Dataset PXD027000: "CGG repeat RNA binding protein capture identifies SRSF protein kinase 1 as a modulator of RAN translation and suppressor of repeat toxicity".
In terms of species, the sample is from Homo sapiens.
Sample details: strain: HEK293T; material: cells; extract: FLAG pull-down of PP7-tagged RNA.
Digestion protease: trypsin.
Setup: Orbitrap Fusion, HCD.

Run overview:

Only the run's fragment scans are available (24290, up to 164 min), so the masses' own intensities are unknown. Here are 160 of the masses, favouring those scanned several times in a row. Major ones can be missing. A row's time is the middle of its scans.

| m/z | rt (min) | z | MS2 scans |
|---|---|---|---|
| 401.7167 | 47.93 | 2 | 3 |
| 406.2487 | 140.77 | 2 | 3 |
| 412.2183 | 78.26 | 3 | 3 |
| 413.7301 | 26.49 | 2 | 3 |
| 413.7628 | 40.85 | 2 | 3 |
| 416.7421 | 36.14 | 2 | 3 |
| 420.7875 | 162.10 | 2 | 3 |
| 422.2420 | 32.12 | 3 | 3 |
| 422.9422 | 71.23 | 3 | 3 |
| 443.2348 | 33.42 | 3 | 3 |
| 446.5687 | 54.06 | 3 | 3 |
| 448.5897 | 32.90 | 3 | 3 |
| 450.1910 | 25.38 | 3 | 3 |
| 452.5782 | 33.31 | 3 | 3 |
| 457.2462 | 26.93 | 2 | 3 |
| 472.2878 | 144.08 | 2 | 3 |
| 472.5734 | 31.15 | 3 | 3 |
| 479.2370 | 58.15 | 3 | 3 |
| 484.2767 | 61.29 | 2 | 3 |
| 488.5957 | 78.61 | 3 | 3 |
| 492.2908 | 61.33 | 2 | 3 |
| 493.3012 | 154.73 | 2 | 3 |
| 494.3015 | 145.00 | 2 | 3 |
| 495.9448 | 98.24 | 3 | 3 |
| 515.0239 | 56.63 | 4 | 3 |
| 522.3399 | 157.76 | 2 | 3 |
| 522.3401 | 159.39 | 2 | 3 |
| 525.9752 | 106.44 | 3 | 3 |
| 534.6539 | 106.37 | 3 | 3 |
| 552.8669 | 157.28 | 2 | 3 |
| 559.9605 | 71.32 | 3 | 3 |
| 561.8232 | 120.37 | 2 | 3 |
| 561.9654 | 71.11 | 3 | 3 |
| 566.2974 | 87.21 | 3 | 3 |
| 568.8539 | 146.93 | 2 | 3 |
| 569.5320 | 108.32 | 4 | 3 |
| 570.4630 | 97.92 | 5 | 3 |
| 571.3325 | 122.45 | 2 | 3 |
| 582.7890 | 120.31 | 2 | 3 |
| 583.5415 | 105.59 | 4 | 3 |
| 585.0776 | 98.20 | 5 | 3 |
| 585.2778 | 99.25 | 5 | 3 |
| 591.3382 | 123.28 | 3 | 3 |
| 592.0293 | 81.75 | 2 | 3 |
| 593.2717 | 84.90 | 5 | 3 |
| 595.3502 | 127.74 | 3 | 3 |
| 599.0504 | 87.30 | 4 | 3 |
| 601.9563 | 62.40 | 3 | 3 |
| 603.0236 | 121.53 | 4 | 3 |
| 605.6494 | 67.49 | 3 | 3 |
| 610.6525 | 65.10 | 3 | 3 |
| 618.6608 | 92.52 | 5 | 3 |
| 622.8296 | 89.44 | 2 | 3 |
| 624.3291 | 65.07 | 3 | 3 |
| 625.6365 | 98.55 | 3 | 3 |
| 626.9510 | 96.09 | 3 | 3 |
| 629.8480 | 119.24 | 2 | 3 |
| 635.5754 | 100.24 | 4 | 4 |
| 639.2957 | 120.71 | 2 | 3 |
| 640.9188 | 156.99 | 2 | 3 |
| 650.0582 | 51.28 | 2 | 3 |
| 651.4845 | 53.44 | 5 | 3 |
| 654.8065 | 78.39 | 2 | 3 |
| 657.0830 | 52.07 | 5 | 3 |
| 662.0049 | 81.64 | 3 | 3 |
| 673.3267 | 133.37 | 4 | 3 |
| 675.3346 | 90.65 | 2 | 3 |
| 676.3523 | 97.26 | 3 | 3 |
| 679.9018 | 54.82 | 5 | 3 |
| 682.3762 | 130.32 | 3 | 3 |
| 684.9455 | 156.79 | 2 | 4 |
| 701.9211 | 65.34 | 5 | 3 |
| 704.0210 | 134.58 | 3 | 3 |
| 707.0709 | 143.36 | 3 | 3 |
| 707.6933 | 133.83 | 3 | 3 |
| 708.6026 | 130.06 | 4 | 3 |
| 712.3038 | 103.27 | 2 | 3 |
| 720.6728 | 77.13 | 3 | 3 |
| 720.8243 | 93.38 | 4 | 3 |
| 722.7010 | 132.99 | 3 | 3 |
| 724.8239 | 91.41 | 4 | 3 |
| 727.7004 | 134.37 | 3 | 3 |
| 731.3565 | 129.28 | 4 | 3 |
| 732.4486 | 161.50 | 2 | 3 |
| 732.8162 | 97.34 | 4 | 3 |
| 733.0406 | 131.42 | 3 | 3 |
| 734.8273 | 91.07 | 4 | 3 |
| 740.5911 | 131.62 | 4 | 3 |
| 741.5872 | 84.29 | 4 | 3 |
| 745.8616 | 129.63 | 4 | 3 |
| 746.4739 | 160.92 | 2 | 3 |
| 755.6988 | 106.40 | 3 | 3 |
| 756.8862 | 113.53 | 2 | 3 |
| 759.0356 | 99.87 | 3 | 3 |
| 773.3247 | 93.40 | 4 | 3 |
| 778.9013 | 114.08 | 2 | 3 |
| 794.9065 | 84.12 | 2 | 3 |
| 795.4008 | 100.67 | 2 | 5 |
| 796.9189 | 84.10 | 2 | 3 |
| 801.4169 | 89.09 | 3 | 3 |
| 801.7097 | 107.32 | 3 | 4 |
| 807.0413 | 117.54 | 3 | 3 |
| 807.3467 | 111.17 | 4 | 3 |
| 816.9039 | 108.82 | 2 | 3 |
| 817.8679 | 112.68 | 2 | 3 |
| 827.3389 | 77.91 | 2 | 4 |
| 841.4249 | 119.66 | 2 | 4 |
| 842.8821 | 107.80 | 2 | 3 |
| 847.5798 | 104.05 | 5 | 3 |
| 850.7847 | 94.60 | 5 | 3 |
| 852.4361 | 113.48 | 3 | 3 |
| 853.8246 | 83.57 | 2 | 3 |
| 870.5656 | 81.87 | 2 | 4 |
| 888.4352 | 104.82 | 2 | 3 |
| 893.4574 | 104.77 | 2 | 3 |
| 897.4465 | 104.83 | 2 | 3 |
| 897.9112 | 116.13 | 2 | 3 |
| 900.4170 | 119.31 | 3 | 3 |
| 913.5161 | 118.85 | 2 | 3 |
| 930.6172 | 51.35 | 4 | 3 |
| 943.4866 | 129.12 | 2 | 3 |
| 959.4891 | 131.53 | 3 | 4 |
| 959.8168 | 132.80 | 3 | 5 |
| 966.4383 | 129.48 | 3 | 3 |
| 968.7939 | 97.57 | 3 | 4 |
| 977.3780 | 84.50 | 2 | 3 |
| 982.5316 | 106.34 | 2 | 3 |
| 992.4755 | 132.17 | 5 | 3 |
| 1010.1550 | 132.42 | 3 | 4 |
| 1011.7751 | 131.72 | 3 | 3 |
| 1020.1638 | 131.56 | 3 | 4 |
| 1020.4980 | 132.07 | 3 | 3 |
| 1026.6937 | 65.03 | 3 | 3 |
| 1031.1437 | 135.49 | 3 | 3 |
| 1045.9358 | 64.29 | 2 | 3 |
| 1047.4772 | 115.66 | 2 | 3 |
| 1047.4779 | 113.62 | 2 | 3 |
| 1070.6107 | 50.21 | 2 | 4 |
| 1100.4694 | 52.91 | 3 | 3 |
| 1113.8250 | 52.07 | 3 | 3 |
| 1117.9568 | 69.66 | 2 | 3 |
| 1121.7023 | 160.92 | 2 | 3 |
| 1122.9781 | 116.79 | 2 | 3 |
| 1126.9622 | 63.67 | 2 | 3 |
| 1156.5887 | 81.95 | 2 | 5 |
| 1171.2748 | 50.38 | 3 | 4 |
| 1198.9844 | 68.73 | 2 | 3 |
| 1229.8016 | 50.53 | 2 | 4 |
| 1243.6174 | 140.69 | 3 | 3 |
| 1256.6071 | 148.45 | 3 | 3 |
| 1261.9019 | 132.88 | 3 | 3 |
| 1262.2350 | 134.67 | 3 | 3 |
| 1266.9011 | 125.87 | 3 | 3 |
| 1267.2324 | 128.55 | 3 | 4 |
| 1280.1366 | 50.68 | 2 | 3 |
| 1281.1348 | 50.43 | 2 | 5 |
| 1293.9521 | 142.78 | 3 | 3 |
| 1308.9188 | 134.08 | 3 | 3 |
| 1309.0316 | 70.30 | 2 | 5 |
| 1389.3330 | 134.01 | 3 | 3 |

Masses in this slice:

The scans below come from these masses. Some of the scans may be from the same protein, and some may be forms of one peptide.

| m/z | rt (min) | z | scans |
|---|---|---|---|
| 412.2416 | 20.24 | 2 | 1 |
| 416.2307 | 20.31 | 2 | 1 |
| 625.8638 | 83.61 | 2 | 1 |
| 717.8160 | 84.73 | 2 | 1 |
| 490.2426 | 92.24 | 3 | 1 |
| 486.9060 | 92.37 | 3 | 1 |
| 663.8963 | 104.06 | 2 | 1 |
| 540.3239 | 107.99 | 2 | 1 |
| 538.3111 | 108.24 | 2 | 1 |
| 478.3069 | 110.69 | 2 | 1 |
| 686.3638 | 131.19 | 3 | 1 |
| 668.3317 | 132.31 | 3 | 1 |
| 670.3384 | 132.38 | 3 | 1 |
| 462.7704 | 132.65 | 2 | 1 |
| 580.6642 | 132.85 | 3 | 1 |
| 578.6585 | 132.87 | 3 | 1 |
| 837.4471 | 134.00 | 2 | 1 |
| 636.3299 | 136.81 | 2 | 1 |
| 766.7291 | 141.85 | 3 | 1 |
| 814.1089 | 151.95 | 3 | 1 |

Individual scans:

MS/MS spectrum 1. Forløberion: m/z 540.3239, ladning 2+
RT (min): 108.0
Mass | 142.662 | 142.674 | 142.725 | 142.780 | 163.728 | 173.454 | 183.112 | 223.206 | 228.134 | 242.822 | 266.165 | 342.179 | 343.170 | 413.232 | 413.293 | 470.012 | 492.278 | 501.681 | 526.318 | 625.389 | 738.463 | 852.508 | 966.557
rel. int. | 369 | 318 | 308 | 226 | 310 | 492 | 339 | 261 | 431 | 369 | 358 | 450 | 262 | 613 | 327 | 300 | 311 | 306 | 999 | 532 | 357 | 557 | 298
Candidate: LNNLVLFDK[+4.0251]
Estimated probability: 0.99
Assignments: b2 = 228.13; y2 = 266.17; b3 = 342.18; y3 = 413.23; y4 = 526.32; y5 = 625.39; y6 = 738.46; y7 = 852.51; y8 = 966.56

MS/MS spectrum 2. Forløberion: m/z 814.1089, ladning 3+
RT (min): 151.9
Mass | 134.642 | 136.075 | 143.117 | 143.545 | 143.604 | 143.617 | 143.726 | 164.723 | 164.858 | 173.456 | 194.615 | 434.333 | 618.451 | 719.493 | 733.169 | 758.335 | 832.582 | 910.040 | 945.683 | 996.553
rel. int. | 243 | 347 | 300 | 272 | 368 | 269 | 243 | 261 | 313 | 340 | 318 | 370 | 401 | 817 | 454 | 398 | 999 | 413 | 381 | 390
Candidate: AVSGASAGDYSDAIETLLTAIAVIK[+4.0251]
Estimated probability: 0.60
Assignments: imm. Y = 136.08; a2 = 143.12; y4 = 434.33; y6 = 618.45; y7 = 719.49; y8 = 832.58; y9 = 945.68

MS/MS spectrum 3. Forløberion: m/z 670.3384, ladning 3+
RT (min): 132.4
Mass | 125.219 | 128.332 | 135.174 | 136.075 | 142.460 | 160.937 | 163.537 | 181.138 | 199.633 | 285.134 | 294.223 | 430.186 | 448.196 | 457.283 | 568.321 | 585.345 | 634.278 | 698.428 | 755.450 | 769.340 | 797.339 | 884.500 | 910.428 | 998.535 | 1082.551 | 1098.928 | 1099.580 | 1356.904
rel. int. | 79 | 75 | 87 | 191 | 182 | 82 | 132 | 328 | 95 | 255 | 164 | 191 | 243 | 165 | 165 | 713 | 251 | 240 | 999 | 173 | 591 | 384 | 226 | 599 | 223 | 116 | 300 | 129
Candidate: HFYWYLTNEGIQYLR[+6.0201]
Estimated probability: 0.99
Assignments: imm. Y = 136.08; y1 = 181.14; b2 = 285.13; y2 = 294.22; b3-H2O = 430.19; b3 = 448.20; y3 = 457.28; y4-NH3 = 568.32; y4 = 585.35; b4 = 634.28; y5 = 698.43; y6 = 755.45; a5 = 769.34; b5 = 797.34; y7 = 884.50; b6 = 910.43; y8 = 998.54; y9-NH3 = 1082.55; y9 = 1099.58

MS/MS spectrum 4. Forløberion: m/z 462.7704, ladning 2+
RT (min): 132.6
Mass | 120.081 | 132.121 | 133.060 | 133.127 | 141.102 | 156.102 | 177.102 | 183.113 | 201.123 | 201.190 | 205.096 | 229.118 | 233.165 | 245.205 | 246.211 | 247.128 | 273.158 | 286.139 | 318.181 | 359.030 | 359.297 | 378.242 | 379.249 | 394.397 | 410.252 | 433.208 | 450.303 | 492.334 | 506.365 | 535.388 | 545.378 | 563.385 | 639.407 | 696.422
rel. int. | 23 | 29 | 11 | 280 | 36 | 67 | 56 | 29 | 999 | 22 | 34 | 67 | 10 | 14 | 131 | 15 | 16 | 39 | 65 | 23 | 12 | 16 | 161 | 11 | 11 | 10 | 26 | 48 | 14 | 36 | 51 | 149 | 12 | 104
Candidate: DIGFIK[+4.0251]LD
Estimated probability: 0.99
Assignments: imm. F = 120.08; internal GF-CO = 177.10; a2 = 201.12; internal GF = 205.10; b2 = 229.12; internal IK[+4.0251] = 246.21; y2 = 247.13; b3 = 286.14; internal IGF = 318.18; internal IK[+4.0251]L = 359.30; y3 = 379.25; b4 = 433.21; internal GFIK[+4.0251] = 450.30; y4 = 492.33; internal FIK[+4.0251]L = 506.37; y5 = 639.41; y6 = 696.42

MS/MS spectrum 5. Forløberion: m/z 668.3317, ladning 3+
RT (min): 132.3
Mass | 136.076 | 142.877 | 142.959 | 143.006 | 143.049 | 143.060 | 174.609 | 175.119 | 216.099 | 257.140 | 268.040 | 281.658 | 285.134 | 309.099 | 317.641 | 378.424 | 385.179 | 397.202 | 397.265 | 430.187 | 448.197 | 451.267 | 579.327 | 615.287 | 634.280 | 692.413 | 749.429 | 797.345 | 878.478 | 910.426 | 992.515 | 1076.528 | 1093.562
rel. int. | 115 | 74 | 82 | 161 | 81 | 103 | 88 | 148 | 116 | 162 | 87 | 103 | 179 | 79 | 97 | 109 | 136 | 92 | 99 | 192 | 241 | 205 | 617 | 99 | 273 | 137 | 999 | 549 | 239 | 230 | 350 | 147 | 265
Against scan 3, this peptide measures about 6.02 Da lighter. Recurring here: scan 3's b2, b3, b4, b5 and b6. Shifted by that mass: scan 3's y1 to 175.12, y3 to 451.27, y4 to 579.33, y5 to 692.41, y6 to 749.43.
Candidate: HFYWYLTNEGIQYLR
Estimated probability: 0.99
Assignments: imm. Y = 136.08; y1 = 175.12; internal TN = 216.10; a2 = 257.14; y4-NH3++ = 281.66; b2 = 285.13; b4++ = 317.64; b3-H2O = 430.19; b3 = 448.20; y3 = 451.27; y4 = 579.33; b4 = 634.28; y5 = 692.41; y6 = 749.43; b5 = 797.35; y7 = 878.48; b6 = 910.43; y8 = 992.52; y9-NH3 = 1076.53; y9 = 1093.56

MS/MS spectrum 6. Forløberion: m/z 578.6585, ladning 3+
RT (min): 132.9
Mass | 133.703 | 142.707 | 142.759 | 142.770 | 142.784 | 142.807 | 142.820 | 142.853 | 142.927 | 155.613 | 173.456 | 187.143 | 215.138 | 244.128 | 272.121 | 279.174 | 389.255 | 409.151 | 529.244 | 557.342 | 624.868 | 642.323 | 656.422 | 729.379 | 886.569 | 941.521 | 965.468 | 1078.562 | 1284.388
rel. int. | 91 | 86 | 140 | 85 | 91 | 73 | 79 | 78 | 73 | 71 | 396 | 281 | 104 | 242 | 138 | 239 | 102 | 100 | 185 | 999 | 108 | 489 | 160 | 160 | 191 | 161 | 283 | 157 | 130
Candidate: DYLHLPPEIVPATLR
Estimated probability: 0.90
Assignments: internal TL-CO = 187.14; internal TL = 215.14; y5++ = 279.17; y3 = 389.26; b4 = 529.24; y5 = 557.34; b5 = 642.32; y6 = 656.42; b8 = 965.47; b9 = 1078.56

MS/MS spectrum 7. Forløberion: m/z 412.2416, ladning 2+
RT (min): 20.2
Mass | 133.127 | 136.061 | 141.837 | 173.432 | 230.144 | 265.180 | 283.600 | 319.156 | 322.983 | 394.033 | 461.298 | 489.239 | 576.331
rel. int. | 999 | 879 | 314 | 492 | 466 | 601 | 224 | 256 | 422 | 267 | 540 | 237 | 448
Candidate: DK[+4.0251]DPVNK[+4.0251]
Estimated probability: 0.99
Assignments: y1-H2O = 133.13; b2-H2O = 230.14; y2 = 265.18; y4 = 461.30; y5 = 576.33

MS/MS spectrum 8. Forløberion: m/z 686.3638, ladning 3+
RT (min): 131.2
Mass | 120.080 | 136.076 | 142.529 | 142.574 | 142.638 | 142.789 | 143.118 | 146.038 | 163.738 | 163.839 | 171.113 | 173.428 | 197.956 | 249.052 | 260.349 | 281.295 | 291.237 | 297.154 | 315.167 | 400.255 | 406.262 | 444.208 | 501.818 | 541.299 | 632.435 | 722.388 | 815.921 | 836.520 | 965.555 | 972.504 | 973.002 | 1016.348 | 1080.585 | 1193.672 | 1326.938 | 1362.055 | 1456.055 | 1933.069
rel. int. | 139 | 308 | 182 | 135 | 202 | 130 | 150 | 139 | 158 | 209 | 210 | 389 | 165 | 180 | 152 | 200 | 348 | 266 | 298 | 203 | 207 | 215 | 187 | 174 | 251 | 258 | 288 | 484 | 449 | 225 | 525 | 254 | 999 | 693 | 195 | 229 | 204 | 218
Candidate: LGGSLADSYLDEGFLLDK[+8.0142]K[+8.0142]
Estimated probability: 0.99
Assignments: imm. F = 120.08; imm. Y = 136.08; a2 = 143.12; b2 = 171.11; y2 = 291.24; b4-H2O = 297.15; b4 = 315.17; y3 = 406.26; y5 = 632.44; y12++ = 722.39; y7 = 836.52; y8 = 965.56; y18++ = 972.50; y9 = 1080.59; y10 = 1193.67

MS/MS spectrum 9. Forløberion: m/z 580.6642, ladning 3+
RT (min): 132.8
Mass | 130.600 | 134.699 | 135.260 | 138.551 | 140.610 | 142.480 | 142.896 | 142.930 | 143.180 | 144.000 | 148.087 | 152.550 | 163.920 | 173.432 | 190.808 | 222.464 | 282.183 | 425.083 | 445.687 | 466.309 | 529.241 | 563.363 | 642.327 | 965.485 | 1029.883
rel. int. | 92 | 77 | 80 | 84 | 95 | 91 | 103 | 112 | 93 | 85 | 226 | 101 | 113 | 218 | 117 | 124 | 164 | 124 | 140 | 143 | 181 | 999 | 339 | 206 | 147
Relative to scan 6, the neutral mass is about 6.02 Da heavier. Shared peaks include scan 6's b4, b5 and b8. Shifted by that mass, divided by the ion's charge: scan 6's y5 to 563.36, y5++ to 282.18.
Candidate: DYLHLPPEIVPATLR[+6.0201]
Estimated probability: 0.90
Assignments: y5++ = 282.18; y4 = 466.31; b4 = 529.24; y5 = 563.36; b5 = 642.33; b8 = 965.49

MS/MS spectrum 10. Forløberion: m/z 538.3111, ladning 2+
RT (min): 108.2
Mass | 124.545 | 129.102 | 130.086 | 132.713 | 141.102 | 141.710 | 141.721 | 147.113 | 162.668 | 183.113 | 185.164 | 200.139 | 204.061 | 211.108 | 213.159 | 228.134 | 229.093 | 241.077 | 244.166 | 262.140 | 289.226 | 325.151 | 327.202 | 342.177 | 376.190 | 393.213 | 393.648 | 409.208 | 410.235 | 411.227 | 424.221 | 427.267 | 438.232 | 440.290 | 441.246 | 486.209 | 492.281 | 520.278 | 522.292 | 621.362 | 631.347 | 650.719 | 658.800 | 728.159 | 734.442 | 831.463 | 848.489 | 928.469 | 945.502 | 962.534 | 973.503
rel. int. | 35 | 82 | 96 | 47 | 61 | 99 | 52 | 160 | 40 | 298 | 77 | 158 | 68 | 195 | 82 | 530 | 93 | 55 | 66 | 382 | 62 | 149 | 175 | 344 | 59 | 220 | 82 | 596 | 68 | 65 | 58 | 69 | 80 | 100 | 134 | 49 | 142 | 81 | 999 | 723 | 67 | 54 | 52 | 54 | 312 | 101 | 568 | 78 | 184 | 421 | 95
Against scan 1, the neutral mass is about 4.03 Da lighter. Shared peaks include that scan's b2 and b3. Moved by the same mass: that scan's y2 to 262.14, y3 to 409.21, y4 to 522.29, y5 to 621.36, y6 to 734.44.
Candidate: LNNLVLFDK
Estimated probability: 0.99
Assignments: y1-H2O = 129.10; y1-NH3 = 130.09; y1 = 147.11; internal LV-CO = 185.16; a2 = 200.14; b2-NH3 = 211.11; internal LV = 213.16; b2 = 228.13; internal NN = 229.09; y2 = 262.14; b3-NH3 = 325.15; internal NLV = 327.20; b3 = 342.18; y3 = 409.21; b4-NH3 = 438.23; internal NLVL = 440.29; internal NNLV = 441.25; y4 = 522.29; y5 = 621.36; y6 = 734.44; y7-NH3 = 831.46; y7 = 848.49; y8-NH3 = 945.50; y8 = 962.53

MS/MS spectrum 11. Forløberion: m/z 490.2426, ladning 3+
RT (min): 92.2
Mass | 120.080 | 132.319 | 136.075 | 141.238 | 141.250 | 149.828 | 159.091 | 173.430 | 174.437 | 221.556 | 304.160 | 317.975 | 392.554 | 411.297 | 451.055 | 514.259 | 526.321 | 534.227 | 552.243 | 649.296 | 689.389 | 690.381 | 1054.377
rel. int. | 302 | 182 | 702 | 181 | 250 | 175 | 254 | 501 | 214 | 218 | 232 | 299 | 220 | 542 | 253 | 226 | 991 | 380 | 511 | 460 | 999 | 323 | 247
Candidate: VAHEDPMYDIIR[+10.0083]
Estimated probability: 0.90
Assignments: imm. Y = 136.08; y3 = 411.30; y4 = 526.32; b5-H2O = 534.23; b5 = 552.24; b6 = 649.30; y5 = 689.39

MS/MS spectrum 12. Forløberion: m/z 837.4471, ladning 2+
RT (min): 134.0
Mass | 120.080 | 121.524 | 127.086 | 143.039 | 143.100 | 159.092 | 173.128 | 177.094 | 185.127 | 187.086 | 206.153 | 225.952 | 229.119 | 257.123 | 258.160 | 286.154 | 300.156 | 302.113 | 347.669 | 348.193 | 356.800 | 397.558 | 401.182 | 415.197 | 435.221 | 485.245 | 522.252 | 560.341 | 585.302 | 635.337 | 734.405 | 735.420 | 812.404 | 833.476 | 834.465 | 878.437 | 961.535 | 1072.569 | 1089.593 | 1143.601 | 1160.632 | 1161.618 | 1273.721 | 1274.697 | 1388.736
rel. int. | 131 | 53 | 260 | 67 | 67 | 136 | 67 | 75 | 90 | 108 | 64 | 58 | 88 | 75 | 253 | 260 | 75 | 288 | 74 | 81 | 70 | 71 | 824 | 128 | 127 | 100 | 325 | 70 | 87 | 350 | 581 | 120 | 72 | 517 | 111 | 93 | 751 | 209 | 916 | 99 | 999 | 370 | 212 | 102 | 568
Candidate: VWDLAQQVVLSSYR[+10.0083]
Estimated probability: 0.99
Assignments: imm. W = 159.09; y1 = 185.13; internal DL = 229.12; internal QQ = 257.12; a2 = 258.16; b2 = 286.15; internal DLA = 300.16; internal WD = 302.11; y2 = 348.19; b3 = 401.18; internal WDL = 415.20; y3 = 435.22; y4 = 522.25; b5 = 585.30; y5 = 635.34; y6 = 734.41; y7 = 833.48; y8 = 961.54; y9-NH3 = 1072.57; y9 = 1089.59; y10-NH3 = 1143.60; y10 = 1160.63; y11 = 1273.72; y12 = 1388.74

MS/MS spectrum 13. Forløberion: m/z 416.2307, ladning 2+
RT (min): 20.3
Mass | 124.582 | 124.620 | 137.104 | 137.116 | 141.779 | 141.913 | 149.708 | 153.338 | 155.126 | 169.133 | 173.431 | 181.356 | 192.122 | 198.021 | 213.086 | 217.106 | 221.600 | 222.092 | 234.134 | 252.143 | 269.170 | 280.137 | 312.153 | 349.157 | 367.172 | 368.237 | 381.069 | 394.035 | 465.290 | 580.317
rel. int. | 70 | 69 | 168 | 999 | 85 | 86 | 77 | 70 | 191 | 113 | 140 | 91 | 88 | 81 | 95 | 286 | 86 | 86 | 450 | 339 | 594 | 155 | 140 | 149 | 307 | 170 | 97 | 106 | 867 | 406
Candidate: DK[+8.0142]DPVNK[+8.0142]
Estimated probability: 0.99
Assignments: y1-H2O = 137.12; y1 = 155.13; internal DP = 213.09; b2-H2O = 234.13; b2 = 252.14; y2 = 269.17; internal DPV = 312.15; b3-H2O = 349.16; b3 = 367.17; y3 = 368.24; y4 = 465.29; y5 = 580.32

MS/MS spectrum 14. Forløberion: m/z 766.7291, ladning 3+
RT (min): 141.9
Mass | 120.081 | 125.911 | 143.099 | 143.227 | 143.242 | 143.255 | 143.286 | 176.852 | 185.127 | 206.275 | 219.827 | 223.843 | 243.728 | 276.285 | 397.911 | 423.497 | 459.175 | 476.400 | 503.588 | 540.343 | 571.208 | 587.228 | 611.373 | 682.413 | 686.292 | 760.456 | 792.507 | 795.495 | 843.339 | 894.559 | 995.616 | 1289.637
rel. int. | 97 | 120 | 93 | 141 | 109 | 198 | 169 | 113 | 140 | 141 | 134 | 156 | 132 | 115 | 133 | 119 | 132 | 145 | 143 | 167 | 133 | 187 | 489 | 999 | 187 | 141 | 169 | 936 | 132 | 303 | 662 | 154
Candidate: VQDDEVGDGTTSVTVLAAELLR[+10.0083]
Estimated probability: 0.90
Assignments: y1 = 185.13; internal DDEV = 459.18; y4 = 540.34; b5 = 587.23; y5 = 611.37; y6 = 682.41; b6 = 686.29; y7 = 795.50; y8 = 894.56; y9 = 995.62

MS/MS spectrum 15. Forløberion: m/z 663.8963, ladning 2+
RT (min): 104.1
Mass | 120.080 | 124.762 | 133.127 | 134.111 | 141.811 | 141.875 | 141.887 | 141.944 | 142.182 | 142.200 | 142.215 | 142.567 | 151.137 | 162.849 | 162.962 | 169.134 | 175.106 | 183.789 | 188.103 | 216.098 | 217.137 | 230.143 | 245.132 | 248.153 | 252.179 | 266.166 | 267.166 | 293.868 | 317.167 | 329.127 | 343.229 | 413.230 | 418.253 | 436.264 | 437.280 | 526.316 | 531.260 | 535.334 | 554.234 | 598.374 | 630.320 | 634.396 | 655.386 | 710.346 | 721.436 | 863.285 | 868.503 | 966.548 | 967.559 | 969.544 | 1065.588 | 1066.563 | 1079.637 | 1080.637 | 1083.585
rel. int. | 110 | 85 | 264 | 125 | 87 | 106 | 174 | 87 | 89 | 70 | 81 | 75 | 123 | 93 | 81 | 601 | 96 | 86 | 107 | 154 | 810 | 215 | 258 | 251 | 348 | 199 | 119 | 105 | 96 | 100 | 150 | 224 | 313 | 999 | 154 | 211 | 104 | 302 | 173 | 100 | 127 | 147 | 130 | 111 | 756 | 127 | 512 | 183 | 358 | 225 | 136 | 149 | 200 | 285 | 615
Against scan 1, the neutral mass is about 247.14 Da heavier. Shared peaks include that scan's y2, y3, y4 and y8.
Candidate: DK[+4.0251]LNNLVLFDK[+4.0251]
Estimated probability: 0.99
Assignments: imm. F = 120.08; y1-H2O = 133.13; y1-NH3 = 134.11; y1 = 151.14; b2-H2O = 230.14; b2 = 248.15; y2 = 266.17; b3-H2O = 343.23; y3 = 413.23; y4 = 526.32; precursor-NH3++ = 655.39; y6-NH3 = 721.44; y8 = 966.55; y9 = 1079.64

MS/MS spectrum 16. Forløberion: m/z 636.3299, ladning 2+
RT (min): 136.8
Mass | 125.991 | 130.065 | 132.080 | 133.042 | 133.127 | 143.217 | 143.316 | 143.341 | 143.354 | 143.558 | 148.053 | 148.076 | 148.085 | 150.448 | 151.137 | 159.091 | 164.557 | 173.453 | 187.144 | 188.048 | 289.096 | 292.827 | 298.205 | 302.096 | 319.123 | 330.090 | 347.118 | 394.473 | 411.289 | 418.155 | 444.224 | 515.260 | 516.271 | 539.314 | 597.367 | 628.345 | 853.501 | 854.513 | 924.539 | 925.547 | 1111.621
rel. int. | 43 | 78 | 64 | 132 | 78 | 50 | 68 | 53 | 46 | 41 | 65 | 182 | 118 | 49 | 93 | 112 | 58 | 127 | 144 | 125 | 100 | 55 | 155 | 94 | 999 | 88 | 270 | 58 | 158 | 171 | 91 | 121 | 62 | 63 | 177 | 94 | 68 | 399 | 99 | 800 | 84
Candidate: C[+57.0215]WAGSLWLFK[+4.0251]
Estimated probability: 0.99
Assignments: a1 = 133.04; y1-H2O = 133.13; y1 = 151.14; imm. W = 159.09; y2 = 298.21; a2 = 319.12; b2 = 347.12; y3 = 411.29; b3 = 418.16; internal GSLW = 444.22; y4 = 597.37; y7 = 854.51; y8 = 925.55; y9 = 1111.62

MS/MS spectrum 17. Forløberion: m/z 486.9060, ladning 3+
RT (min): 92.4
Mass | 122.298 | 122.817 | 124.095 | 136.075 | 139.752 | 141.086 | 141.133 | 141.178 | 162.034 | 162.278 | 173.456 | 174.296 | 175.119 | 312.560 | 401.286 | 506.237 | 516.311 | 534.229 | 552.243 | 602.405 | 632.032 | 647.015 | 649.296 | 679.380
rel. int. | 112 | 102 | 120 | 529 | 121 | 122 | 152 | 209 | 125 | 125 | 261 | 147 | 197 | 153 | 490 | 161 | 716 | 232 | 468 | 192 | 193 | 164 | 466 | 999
Relative to scan 11, this peptide measures about 10.01 Da lighter. Recurring here: scan 11's b5 and b6. Shifted by that mass: scan 11's y3 to 401.29, y4 to 516.31, y5 to 679.38.
Candidate: VAHEDPMYDIIR
Estimated probability: 0.99
Assignments: imm. Y = 136.08; y1 = 175.12; y3 = 401.29; y4 = 516.31; b5-H2O = 534.23; b5 = 552.24; b6 = 649.30; y5 = 679.38

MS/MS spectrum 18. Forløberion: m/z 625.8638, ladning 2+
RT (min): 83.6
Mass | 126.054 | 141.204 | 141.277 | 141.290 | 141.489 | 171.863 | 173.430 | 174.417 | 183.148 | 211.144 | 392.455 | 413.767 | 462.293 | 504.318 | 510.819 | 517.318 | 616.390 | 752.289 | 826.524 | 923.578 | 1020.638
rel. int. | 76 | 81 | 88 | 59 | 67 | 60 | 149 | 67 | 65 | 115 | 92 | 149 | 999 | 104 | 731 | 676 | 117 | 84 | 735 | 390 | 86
Candidate: ETPPPLVPPAAR[+6.0201]
Estimated probability: 0.90
Assignments: internal PL-CO = 183.15; internal PL = 211.14; y8++ = 413.77; y9++ = 462.29; internal PPPLV = 504.32; y10++ = 510.82; y5 = 517.32; y6 = 616.39; y8 = 826.52; y9 = 923.58; y10 = 1020.64

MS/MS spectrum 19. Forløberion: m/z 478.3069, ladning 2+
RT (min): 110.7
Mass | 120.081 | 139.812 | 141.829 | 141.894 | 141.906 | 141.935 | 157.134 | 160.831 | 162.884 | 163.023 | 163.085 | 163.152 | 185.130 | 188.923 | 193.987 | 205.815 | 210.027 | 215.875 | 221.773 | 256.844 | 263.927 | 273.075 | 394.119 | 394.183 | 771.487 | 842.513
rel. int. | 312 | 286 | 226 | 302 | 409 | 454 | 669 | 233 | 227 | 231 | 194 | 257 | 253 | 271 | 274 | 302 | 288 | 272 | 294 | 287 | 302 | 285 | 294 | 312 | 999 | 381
Candidate: LAALVR[+10.0083]HR[+10.0083]
Estimated probability: 0.30
Assignments: a2 = 157.13; b2 = 185.13; b7 = 771.49; y7 = 842.51

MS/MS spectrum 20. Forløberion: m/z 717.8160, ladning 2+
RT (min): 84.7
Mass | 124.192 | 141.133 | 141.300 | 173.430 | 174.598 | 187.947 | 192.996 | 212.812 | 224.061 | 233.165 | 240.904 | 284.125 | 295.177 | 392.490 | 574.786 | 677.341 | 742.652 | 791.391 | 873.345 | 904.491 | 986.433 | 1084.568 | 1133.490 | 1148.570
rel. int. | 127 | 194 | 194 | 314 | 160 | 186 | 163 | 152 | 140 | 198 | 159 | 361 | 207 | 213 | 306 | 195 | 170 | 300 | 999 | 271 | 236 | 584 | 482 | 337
Candidate: DSVFLSC[+57.0215]SEDNR[+6.0201]
Estimated probability: 0.90
Assignments: b3-H2O = 284.13; y2 = 295.18; y7 = 873.35; y8 = 986.43; y9 = 1133.49

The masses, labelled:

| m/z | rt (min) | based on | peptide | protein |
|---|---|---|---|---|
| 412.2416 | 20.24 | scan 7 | DK[+4.0251]DPVNK[+4.0251] | RPS25 |
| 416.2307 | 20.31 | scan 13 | DK[+8.0142]DPVNK[+8.0142] | RPS25 |
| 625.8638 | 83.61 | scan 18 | ETPPPLVPPAAR[+6.0201] | WDR77 |
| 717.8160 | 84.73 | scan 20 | DSVFLSC[+57.0215]SEDNR[+6.0201] | WDR77 |
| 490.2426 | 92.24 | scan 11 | VAHEDPMYDIIR[+10.0083] | RP9 |
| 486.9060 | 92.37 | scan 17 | VAHEDPMYDIIR | RP9 |
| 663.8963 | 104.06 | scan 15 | DK[+4.0251]LNNLVLFDK[+4.0251] | RPS25 |
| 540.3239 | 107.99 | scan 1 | LNNLVLFDK[+4.0251] | RPS25 |
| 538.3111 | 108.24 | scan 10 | LNNLVLFDK | RPS25 |
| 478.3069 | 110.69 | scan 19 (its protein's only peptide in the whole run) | LAALVR[+10.0083]HR[+10.0083] (only a guess) | RYR1 (or a close relative), if the peptide is right (rests on one peptide) |
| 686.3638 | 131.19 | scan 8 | LGGSLADSYLDEGFLLDK[+8.0142]K[+8.0142] | CCT2 |
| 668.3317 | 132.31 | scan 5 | HFYWYLTNEGIQYLR | RPS10 |
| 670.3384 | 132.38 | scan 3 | HFYWYLTNEGIQYLR[+6.0201] | RPS10 |
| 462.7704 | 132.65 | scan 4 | DIGFIK[+4.0251]LD | RPS29 |
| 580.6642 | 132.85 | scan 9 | DYLHLPPEIVPATLR[+6.0201] | RPS10 |
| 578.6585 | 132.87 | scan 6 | DYLHLPPEIVPATLR | RPS10 |
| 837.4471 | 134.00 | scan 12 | VWDLAQQVVLSSYR[+10.0083] | WDR77 |
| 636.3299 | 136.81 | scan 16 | C[+57.0215]WAGSLWLFK[+4.0251] | WDR77 |
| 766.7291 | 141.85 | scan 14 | VQDDEVGDGTTSVTVLAAELLR[+10.0083] | CCT2 |
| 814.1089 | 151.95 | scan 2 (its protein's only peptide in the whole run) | AVSGASAGDYSDAIETLLTAIAVIK[+4.0251] (uncertain) | CPSF7, if the peptide is right (rests on one peptide) |

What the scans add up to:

- Scans 1, 7, 10, 13 and 15: 3 peptides of Small ribosomal subunit protein eS25 (RPS25, P62851). These scans cover residues 19-25 and 42-52 of its 125 residues.
- Scans 3, 5, 6 and 9: 2 peptides of Small ribosomal subunit protein eS10 (RPS10, P46783). These scans cover residues 66-95 of its 165 residues.
- Scans 8 and 14: 2 peptides of T-complex protein 1 subunit beta (CCT2, P78371). These scans cover residues 90-111 and 205-223 of its 535 residues.
- Scans 12, 16, 18 and 20: 4 peptides of Methylosome protein WDR77 (WDR77, Q9BQA1). These scans cover residues 4-15, 53-62, 151-164 and 180-191 of its 342 residues.